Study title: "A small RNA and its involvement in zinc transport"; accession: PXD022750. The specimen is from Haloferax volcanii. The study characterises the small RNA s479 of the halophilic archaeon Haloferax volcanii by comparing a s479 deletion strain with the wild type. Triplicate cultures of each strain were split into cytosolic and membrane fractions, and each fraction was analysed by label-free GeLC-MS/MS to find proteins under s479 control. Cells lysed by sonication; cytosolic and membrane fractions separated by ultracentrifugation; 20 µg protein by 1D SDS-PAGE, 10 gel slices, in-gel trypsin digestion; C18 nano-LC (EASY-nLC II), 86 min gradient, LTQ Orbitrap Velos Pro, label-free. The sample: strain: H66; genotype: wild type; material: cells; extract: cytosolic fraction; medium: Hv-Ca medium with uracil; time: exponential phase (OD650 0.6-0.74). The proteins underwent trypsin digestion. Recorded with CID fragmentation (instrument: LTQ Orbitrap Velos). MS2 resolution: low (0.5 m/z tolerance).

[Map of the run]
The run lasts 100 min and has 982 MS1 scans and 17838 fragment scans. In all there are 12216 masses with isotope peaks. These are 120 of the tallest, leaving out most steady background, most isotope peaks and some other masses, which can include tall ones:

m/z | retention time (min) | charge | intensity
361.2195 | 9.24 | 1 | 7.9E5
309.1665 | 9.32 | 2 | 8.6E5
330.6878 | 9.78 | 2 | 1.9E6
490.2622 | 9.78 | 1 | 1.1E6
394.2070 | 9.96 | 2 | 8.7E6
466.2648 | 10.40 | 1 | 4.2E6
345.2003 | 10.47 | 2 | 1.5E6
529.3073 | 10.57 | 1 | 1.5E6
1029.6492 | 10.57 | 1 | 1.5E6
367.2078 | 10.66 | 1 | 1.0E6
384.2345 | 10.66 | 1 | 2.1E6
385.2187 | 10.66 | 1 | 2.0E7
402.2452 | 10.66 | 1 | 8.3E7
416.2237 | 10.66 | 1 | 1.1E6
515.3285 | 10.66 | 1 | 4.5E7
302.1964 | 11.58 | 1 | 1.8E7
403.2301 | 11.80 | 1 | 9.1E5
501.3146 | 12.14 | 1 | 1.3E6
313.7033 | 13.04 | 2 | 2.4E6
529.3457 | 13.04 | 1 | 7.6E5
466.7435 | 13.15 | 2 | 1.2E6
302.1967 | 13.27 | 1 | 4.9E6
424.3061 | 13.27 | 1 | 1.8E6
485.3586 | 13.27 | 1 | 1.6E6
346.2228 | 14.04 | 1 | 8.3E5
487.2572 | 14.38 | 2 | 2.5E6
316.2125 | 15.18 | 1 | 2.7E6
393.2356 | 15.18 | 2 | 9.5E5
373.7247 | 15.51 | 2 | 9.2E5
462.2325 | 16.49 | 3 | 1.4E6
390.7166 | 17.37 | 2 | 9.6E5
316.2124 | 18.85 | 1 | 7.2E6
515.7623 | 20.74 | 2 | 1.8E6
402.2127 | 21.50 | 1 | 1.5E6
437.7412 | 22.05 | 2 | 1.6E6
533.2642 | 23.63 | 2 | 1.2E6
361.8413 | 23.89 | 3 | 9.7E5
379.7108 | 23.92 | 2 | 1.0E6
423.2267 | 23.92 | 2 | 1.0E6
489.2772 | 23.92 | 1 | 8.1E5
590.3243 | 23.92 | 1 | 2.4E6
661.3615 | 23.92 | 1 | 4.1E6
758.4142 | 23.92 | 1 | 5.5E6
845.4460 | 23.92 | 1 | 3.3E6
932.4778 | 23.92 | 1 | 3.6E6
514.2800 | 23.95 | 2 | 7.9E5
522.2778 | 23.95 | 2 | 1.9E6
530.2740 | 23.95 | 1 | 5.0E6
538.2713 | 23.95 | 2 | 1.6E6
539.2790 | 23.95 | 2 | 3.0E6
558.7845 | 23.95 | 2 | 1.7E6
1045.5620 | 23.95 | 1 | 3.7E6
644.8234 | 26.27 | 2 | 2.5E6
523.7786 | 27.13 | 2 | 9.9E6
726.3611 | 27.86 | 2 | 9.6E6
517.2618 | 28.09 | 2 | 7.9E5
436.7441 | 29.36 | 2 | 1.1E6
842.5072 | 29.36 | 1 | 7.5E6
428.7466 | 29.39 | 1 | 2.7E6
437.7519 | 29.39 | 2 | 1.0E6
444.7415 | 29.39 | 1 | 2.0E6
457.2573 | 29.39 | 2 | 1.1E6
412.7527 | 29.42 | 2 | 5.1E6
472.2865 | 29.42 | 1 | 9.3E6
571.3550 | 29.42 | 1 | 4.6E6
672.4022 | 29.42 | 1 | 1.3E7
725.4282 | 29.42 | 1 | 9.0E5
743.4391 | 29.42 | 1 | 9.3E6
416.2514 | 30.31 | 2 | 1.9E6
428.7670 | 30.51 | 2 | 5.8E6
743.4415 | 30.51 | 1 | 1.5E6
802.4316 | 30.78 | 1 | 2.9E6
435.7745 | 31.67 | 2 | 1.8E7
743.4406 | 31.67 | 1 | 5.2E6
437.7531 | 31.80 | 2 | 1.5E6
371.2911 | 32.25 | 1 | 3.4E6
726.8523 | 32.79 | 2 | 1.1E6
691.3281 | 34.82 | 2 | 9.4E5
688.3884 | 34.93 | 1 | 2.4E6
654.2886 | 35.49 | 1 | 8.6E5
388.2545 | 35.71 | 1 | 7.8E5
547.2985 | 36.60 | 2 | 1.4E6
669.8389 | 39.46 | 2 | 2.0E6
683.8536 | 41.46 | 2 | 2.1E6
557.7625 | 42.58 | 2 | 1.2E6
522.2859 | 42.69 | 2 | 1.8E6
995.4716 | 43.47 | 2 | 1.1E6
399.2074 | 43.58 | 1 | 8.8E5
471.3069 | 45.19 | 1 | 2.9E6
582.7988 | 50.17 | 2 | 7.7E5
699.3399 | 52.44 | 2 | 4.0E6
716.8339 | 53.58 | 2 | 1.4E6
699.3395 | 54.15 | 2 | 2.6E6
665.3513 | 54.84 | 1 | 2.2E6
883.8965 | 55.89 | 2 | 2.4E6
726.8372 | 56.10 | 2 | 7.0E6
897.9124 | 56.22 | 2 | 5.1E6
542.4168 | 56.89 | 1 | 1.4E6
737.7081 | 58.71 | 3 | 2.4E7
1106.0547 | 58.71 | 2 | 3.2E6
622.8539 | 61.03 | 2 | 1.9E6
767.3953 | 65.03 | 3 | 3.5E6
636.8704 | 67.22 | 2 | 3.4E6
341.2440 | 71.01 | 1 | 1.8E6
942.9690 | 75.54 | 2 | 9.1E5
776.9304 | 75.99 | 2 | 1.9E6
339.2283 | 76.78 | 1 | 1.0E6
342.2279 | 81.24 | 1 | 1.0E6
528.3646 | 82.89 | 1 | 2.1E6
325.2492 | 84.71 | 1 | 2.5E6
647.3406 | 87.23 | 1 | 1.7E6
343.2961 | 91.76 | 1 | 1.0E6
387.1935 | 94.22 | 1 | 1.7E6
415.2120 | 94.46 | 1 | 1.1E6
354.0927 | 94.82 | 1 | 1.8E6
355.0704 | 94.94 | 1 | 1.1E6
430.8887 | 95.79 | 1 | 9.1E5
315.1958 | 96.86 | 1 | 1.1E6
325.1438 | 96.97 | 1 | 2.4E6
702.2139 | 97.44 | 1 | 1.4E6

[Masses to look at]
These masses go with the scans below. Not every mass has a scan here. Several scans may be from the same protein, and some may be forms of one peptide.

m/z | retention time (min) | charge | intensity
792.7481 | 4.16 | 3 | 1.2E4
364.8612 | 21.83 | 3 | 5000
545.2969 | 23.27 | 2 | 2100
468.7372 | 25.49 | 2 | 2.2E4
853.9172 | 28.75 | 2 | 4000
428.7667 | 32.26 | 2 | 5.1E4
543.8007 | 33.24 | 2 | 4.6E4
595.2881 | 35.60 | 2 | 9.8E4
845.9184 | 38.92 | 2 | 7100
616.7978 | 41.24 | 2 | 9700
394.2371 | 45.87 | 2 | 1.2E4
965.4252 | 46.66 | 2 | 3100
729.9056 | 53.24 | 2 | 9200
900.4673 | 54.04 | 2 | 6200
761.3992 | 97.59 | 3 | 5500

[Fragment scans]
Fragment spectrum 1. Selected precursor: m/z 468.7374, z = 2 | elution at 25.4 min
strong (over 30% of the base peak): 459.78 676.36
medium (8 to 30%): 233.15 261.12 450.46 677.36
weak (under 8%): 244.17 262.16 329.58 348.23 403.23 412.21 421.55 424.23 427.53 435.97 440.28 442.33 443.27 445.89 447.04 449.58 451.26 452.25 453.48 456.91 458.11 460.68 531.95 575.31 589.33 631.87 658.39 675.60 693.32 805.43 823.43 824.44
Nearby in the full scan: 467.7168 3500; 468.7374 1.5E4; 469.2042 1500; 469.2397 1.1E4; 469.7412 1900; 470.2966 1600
Proposed sequence: LFSESEPK 99%
Protein: GTP-binding protein (FQA18_18040, A0A558FYK3)
Identified fragments: y(2) 244.17, y(5) 589.33, y(6) 676.36, y(7) 823.43, b(2) 261.12, b(6) 693.32, y(6)-H2O 658.39, a(2) 233.15, precursor-H2O^2+ 459.78, y(6) iso1 677.36, y(7) iso1 824.44

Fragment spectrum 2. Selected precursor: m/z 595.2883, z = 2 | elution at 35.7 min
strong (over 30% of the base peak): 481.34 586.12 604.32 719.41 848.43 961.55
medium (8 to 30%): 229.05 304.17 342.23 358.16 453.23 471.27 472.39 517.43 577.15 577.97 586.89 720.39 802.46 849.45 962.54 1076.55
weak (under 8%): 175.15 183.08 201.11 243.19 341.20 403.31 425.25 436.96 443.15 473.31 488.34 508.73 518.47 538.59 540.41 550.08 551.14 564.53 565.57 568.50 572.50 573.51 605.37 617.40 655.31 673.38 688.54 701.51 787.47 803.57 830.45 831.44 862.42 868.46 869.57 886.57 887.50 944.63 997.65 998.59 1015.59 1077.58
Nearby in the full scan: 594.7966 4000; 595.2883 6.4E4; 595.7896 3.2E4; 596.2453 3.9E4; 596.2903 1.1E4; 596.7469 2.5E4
Proposed sequence: IDLEDSNVER 99%
Protein: GTP-binding protein (FQA18_18040, A0A558FYK3)
Identified fragments: y(1) 175.15, y(2) 304.17, y(3) 403.31, y(4) 517.43, y(5) 604.32, y(6) 719.41, y(7) 848.43, y(8) 961.55, y(8)^2+ 481.34, y(9) 1076.55, b(2) 229.05, b(3) 342.23, b(4) 471.27, b(6) 673.38, b(7) 787.47, b(8) 886.57, b(9) 1015.59, y(7)-H2O 830.45, b(4)-H2O 453.23, b(6)-H2O 655.31, b(8)-H2O 868.46, a(2) 201.11, precursor-H2O^2+ 586.12, y(4) iso1 518.47, y(5) iso1 605.37, y(6) iso1 720.39, y(7) iso1 849.45, b(8) iso1 887.50, y(8) iso1 962.54, y(9) iso1 1077.58

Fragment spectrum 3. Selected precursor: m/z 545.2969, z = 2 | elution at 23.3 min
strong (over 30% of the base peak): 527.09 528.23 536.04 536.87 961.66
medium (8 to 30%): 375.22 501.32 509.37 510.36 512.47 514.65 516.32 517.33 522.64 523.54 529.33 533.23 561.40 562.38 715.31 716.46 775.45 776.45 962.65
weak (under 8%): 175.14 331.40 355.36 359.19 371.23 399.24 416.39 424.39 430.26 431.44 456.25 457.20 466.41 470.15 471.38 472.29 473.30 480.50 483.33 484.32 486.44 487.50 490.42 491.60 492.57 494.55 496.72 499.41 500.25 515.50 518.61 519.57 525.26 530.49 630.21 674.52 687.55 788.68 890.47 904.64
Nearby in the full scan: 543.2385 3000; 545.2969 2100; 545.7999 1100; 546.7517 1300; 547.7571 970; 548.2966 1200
Proposed sequence: KGETLADTVR 99%
Protein: Aspartate carbamoyltransferase (pyrB, A0A558G866)
Identified fragments: y(1) 175.14, y(3) 375.22, y(4) 490.42, y(5) 561.40, y(6) 674.52, y(7) 775.45, y(8) 904.64, y(9) 961.66, b(4) 416.39, b(7) 715.31, y(4)-NH3 473.30, b(4)-NH3 399.24, a(5) 501.32, precursor-H2O^2+ 536.04, b(7) iso1 716.46, y(7) iso1 776.45, y(9) iso1 962.65

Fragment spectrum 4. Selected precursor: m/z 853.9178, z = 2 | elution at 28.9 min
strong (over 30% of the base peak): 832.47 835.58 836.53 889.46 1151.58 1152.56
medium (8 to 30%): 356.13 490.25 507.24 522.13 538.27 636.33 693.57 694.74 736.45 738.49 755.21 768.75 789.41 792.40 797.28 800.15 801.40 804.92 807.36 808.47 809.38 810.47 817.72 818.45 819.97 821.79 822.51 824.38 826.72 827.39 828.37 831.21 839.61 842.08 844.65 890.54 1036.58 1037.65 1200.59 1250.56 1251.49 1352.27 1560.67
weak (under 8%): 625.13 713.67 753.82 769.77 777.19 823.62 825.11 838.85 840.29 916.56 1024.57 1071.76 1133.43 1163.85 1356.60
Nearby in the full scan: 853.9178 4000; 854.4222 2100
Proposed sequence: LGGQTVDM[Oxidation]GPVESSSVK 99%
Protein: Aspartate carbamoyltransferase (pyrB, A0A558G866)
Identified fragments: y(5) 507.24, y(6) 636.33, y(8) 832.47, y(9) 889.46, y(10) 1036.58, y(11) 1151.58, y(12) 1250.56, b(4) 356.13, b(8) 818.45, b(12) 1200.59, b(16) 1560.67, y(5)-NH3 490.25, y(11)-H2O 1133.43, b(6)-H2O 538.27, b(8)-NH3 801.40, b(14)-H2O 1356.60, y(9) iso1 890.54, y(10) iso1 1037.65, y(11) iso1 1152.56, y(12) iso1 1251.49

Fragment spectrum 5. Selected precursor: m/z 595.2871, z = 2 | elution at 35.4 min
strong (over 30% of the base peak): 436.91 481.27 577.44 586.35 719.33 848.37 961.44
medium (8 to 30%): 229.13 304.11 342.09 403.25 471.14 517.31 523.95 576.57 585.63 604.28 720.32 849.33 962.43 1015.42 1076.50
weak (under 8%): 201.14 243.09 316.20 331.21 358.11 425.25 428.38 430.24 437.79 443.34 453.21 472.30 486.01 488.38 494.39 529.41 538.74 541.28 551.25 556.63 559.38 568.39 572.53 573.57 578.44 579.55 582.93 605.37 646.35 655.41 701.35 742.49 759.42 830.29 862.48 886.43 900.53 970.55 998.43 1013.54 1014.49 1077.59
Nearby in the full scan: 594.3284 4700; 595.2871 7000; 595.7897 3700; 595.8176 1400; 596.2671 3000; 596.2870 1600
The same precursor as scan 2 and at about the same time. Shared peaks include scan 2's y(3), y(4), y(5), y(6), y(7), y(8), y(8)^2+ and y(9).
Proposed sequence: IDLEDSNVER 99%
Protein: GTP-binding protein (FQA18_18040, A0A558FYK3)
Identified fragments: y(2) 304.11, y(3) 403.25, y(4) 517.31, y(5) 604.28, y(6) 719.33, y(7) 848.37, y(8) 961.44, y(8)^2+ 481.27, y(9) 1076.50, y(9)^2+ 538.74, b(2) 229.13, b(3) 342.09, b(4) 471.14, b(8) 886.43, b(9) 1015.42, y(6)-H2O 701.35, y(7)-H2O 830.29, b(4)-H2O 453.21, b(9)-NH3 998.43, a(2) 201.14, a(4) 443.34, b(4) iso1 472.30, y(5) iso1 605.37, y(6) iso1 720.32, y(7) iso1 849.33, y(8) iso1 962.43, y(9) iso1 1077.59

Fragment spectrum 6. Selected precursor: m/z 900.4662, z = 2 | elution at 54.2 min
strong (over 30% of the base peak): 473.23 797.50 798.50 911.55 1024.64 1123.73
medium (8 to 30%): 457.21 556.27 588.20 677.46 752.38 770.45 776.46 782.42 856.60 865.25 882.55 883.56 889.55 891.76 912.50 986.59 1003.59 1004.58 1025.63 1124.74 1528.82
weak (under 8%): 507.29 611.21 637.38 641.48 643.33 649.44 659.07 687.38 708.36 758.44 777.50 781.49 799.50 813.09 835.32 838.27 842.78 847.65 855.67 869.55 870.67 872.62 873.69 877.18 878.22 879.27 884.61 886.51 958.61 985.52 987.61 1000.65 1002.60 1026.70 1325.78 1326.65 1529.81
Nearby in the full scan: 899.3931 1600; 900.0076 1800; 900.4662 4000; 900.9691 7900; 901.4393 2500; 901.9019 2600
Proposed sequence: IYDDGIVLNPGSVGQPR 99%
Protein: Phosphoesterase (JK351_06505, A0A8T5CL84)
Identified fragments: y(4) 457.21, y(5) 556.27, y(6) 643.33, y(8) 797.50, y(9) 911.55, y(10) 1024.64, y(11) 1123.73, b(4) 507.29, b(6) 677.46, b(7) 776.46, b(8) 889.55, b(9) 1003.59, b(15) 1528.82, b(7)-H2O 758.44, b(9)-H2O 985.52, b(9)-NH3 986.59, b(13)-H2O 1325.78, b(13)-NH3 1326.65, a(6) 649.44, precursor-H2O^2+ 891.76, b(7) iso1 777.50, y(8) iso1 798.50, y(9) iso1 912.50, b(9)-NH3 iso1 987.61, b(9) iso1 1004.58, y(10) iso1 1025.63, y(11) iso1 1124.74, b(15) iso1 1529.81

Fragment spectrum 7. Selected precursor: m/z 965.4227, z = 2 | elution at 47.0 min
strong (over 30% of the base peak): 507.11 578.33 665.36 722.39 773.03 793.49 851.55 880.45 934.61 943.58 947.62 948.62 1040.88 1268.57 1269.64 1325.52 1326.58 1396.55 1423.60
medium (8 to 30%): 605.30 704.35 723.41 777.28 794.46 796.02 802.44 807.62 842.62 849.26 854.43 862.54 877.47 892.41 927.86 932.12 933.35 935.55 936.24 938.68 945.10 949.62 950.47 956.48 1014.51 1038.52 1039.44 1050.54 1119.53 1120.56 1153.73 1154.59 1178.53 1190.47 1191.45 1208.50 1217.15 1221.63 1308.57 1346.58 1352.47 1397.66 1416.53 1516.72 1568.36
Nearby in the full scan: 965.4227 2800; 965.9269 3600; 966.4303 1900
Proposed sequence: DLSAFAGDDASSAGSAGSSTR 99%
Protein: DEAD/DEAH box helicase (JK351_06565, A0A8T5C9U4)
Identified fragments: y(5) 507.11, y(6) 578.33, y(7) 665.36, y(8) 722.39, y(9) 793.49, y(10) 880.45, y(12) 1038.52, y(14) 1268.57, y(15) 1325.52, y(16) 1396.55, y(19)^2+ 851.55, b(6) 605.30, b(8) 777.28, b(9) 892.41, b(11) 1050.54, b(13) 1208.50, b(15) 1352.47, b(16) 1423.60, y(8)-H2O 704.35, y(11)-NH3 950.47, y(15)-NH3 1308.57, b(12)-H2O 1119.53, b(13)-H2O 1190.47, precursor-H2O^2+ 956.48, y(8) iso1 723.41, y(9) iso1 794.46, y(12) iso1 1039.44, y(15) iso1 1326.58, y(16) iso1 1397.66

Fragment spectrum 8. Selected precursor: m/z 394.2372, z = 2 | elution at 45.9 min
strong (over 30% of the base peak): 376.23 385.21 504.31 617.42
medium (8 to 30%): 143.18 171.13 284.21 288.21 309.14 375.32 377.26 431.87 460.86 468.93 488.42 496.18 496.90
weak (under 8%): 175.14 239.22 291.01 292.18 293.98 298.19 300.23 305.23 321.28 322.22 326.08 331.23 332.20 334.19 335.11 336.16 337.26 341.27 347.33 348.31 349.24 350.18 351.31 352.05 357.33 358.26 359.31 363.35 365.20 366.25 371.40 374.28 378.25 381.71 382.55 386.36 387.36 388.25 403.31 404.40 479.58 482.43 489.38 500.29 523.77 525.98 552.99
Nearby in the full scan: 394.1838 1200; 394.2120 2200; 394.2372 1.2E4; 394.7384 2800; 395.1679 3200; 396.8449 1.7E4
Proposed sequence: GLLTDLR 98%
Protein: GTP-binding protein (FQA18_18040, A0A558FYK3)
Identified fragments: y(1) 175.14, y(2) 288.21, y(3) 403.31, y(4) 504.31, y(5) 617.42, y(5)^2+ 309.14, b(2) 171.13, b(3) 284.21, b(5) 500.29, a(2) 143.18

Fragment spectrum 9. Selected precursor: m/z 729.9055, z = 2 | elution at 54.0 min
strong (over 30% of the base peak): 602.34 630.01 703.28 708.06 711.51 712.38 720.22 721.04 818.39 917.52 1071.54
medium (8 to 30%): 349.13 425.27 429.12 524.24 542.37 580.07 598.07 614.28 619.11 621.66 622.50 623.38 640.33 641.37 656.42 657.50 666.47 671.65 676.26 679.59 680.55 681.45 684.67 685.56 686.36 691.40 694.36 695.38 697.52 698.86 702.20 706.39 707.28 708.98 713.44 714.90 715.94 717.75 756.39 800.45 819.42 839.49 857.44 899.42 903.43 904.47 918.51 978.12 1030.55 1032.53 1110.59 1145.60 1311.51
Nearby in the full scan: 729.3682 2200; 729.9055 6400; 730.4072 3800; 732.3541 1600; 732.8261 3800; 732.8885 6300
Proposed sequence: VTIDIVDTPGVTTK 99%
Protein: GTP-binding protein (FQA18_18040, A0A558FYK3)
Identified fragments: y(3) 349.13, y(6) 602.34, y(7) 703.28, y(8) 818.39, y(9) 917.52, y(10) 1030.55, y(11) 1145.60, y(12)^2+ 630.01, y(13)^2+ 680.55, b(4) 429.12, b(5) 542.37, b(6) 641.37, b(7) 756.39, b(8) 857.44, b(11) 1110.59, y(9)-H2O 899.42, b(5)-H2O 524.24, b(6)-H2O 623.38, b(8)-H2O 839.49, precursor-H2O^2+ 721.04, y(8) iso1 819.42, y(9) iso1 918.51

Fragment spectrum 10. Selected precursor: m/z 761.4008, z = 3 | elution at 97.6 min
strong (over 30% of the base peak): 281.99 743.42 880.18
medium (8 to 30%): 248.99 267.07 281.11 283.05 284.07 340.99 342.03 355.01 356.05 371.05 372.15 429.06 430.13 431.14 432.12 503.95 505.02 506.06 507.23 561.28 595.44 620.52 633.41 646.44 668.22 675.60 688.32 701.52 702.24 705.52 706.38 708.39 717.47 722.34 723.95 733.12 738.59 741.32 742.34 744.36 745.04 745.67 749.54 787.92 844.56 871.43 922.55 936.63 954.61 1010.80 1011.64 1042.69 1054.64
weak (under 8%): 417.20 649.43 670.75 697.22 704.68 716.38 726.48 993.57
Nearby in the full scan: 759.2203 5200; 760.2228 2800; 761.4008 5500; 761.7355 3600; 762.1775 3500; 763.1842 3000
Proposed sequence: VVVLLAEDTRDEAYFWISR 99%
Protein: DEAD/DEAH box helicase (JK351_06565, A0A8T5C9U4)
Identified fragments: y(4) 561.28, y(5) 708.39, y(6) 871.43, y(11)^2+ 722.34, y(13)^2+ 844.56, y(14)^2+ 880.18, y(15)^2+ 936.63, y(17)^2+ 1042.69, b(6) 595.44, b(12)^2+ 670.75, b(14)^2+ 787.92, b(16)^2+ 954.61, b(13)-H2O^2+ 697.22, b(13)^2+ or b(7)-H2O 706.38

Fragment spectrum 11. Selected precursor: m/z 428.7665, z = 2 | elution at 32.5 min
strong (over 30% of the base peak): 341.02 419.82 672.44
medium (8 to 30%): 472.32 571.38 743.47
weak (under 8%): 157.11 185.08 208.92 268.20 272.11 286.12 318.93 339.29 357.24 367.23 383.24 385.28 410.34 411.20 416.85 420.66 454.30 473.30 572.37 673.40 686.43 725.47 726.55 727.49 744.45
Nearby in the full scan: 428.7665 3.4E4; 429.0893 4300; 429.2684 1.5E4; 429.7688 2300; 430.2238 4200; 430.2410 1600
Proposed sequence: LAEALLAR 80%
Protein: Prokaryotic glutathione synthetase ATP-binding domain-containing protein (FQA18_11780, A0A558G9N2), if the peptide is right
Identified fragments: y(4) 472.32, y(6) 672.44, y(7) 743.47, b(2) 185.08, b(4) 385.28, y(7)-H2O 725.47, b(4)-H2O 367.23, a(3) 286.12, a(4) 357.24, precursor-H2O^2+ 419.82, y(4) iso1 473.30, y(6) iso1 673.40, y(7)-H2O iso1 726.55, y(7) iso1 744.45

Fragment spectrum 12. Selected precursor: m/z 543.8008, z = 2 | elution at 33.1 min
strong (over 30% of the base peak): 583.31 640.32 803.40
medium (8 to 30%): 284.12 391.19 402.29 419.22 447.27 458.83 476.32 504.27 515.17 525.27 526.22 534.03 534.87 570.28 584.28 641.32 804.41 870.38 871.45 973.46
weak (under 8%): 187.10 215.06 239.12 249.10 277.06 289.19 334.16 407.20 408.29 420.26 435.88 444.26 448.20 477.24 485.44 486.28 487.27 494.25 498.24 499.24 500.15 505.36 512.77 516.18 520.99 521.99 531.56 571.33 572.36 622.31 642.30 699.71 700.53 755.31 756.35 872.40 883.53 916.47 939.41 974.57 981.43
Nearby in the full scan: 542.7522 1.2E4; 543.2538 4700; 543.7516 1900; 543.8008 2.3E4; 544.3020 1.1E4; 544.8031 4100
Proposed sequence: IGIYGPPNAGK 99%
Protein: GTP-binding protein (FQA18_18040, A0A558FYK3)
Identified fragments: y(6) 583.31, y(7) 640.32, y(8) 803.40, y(8)^2+ 402.29, y(9) 916.47, y(9)^2+ 458.83, y(10) 973.46, b(3) 284.12, b(4) 447.27, b(5) 504.27, b(9) 883.53, y(2)-NH3 187.10, y(7)-H2O 622.31, a(4) 419.22, precursor-H2O^2+ 534.87, b(4) iso1 448.20, b(5) iso1 505.36, y(6) iso1 584.28, y(7) iso1 641.32, y(8) iso1 804.41, y(10) iso1 974.57

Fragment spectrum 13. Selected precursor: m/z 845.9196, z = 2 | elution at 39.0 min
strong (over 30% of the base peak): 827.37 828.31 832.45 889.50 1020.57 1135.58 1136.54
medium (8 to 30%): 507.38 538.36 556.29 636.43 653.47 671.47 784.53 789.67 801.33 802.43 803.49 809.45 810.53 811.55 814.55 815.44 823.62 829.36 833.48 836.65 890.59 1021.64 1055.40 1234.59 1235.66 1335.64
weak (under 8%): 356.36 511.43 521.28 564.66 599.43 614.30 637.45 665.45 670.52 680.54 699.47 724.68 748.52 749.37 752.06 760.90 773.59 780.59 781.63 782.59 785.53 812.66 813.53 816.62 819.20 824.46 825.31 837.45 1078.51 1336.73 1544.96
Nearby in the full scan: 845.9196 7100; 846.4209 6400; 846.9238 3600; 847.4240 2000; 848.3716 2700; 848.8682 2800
Against scan 4, the neutral mass is about 16.00 Da lighter. Shared peaks include scan 4's b(4), y(5), y(6), y(8) and y(9). Shifted by that mass: that scan's b(8) to 802.43, b(16) to 1544.96, y(10) to 1020.57, y(11) to 1135.58, y(12) to 1234.59.
Proposed sequence: LGGQTVDMGPVESSSVK 99%
Protein: Aspartate carbamoyltransferase (pyrB, A0A558G866)
Identified fragments: y(5) 507.38, y(6) 636.43, y(8) 832.45, y(9) 889.50, y(10) 1020.57, y(11) 1135.58, y(12) 1234.59, y(13) 1335.64, y(15)^2+ 760.90, y(16)^2+ 789.67, b(4) 356.36, b(6) 556.29, b(7) 671.47, b(8) 802.43, b(16) 1544.96, y(8)-H2O 814.55, y(8)-NH3 815.44, b(6)-H2O 538.36, b(7)-H2O 653.47, b(8)-H2O 784.53, y(6) iso1 637.45, b(8) iso1 803.49, y(8)-NH3 iso1 816.62, y(8) iso1 833.48, y(9) iso1 890.59, y(10) iso1 1021.64, y(11) iso1 1136.54, y(12) iso1 1235.66, y(13) iso1 1336.73

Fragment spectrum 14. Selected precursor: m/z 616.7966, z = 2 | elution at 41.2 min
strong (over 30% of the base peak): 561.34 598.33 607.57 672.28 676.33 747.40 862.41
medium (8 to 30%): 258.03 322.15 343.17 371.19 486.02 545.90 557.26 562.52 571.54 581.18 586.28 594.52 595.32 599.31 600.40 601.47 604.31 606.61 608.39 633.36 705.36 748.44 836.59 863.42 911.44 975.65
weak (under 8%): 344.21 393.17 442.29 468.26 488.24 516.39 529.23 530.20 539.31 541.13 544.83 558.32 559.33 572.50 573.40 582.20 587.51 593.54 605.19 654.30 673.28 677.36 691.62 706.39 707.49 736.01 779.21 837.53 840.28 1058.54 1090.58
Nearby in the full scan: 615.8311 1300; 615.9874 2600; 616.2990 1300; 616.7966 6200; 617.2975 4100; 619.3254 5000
Proposed sequence: AADIDADPAAFR 99%
Protein: Aspartate carbamoyltransferase (pyrB, A0A558G866)
Identified fragments: y(2) 322.15, y(3) 393.17, y(5) 561.34, y(6) 676.33, y(7) 747.40, y(8) 862.41, y(9)^2+ 488.24, y(10) 1090.58, y(10)^2+ 545.90, y(11)^2+ 581.18, b(3) 258.03, b(4) 371.19, b(6) 557.26, b(7) 672.28, b(9) 840.28, b(10) 911.44, b(11) 1058.54, b(5)-H2O 468.26, b(6)-H2O 539.31, b(7)-H2O 654.30, a(4) 343.17, a(6) 529.23, precursor-H2O^2+ 607.57, b(6) iso1 558.32, y(5) iso1 562.52, b(7) iso1 673.28, y(6) iso1 677.36, y(7) iso1 748.44, y(8) iso1 863.42

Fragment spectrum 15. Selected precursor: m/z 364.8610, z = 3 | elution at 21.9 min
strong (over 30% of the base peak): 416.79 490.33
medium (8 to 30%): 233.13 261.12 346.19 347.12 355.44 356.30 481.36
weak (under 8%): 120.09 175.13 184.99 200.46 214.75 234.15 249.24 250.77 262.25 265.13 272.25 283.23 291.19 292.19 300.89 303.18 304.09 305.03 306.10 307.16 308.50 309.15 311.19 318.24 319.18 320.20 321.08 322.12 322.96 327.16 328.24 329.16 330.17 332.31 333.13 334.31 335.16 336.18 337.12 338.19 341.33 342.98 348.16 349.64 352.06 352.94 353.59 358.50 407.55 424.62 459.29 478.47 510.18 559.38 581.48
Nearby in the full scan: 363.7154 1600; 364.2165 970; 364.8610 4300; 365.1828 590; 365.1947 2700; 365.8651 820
Proposed sequence: LFSESEPKR 99%
Protein: GTP-binding protein (FQA18_18040, A0A558FYK3)
Identified fragments: y(2) 303.18, y(7)^2+ 416.79, y(8)^2+ 490.33, b(2) 261.12, b(6)^2+ 347.12, y(8)-H2O^2+ 481.36, a(2) 233.13, Imm-F 120.09

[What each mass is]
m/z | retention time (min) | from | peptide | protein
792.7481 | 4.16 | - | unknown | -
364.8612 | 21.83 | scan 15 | LFSESEPKR | GTP-binding protein (A0A558FYK3)
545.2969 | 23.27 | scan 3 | KGETLADTVR | pyrB
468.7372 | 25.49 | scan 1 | LFSESEPK | GTP-binding protein (A0A558FYK3)
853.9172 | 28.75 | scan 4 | LGGQTVDM[Oxidation]GPVESSSVK | pyrB
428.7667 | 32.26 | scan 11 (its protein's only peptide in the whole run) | LAEALLAR (uncertain) | Prokaryotic glutathione synthetase ATP-binding domain-containing protein (A0A558G9N2), if the peptide is right (rests on one peptide)
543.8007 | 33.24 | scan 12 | IGIYGPPNAGK | GTP-binding protein (A0A558FYK3)
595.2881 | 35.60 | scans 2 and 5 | IDLEDSNVER | GTP-binding protein (A0A558FYK3)
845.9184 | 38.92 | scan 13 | LGGQTVDMGPVESSSVK | pyrB
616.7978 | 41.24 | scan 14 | AADIDADPAAFR | pyrB
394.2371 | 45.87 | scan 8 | GLLTDLR | GTP-binding protein (A0A558FYK3)
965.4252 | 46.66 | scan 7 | DLSAFAGDDASSAGSAGSSTR | DEAD/DEAH box helicase (A0A8T5C9U4)
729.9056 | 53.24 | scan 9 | VTIDIVDTPGVTTK | GTP-binding protein (A0A558FYK3)
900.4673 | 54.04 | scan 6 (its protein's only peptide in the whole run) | IYDDGIVLNPGSVGQPR | Phosphoesterase (A0A8T5CL84) (rests on one peptide)
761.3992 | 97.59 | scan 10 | VVVLLAEDTRDEAYFWISR | DEAD/DEAH box helicase (A0A8T5C9U4)

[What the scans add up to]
- Scans 1, 2, 5, 8, 9, 12 and 15: 6 peptides of GTP-binding protein (FQA18_18040, A0A558FYK3). These scans cover residues 2-8, 18-37, 81-94 and 171-180 of its 213 residues.
- Scans 3, 4, 13 and 14: 3 peptides of Aspartate carbamoyltransferase (pyrB, A0A558G866). These scans cover residues 24-35 and 65-91 of its 304 residues.
- Scans 7 and 10: 2 peptides of DEAD/DEAH box helicase (JK351_06565, A0A8T5C9U4). These scans cover residues 477-495 and 525-545 of its 858 residues.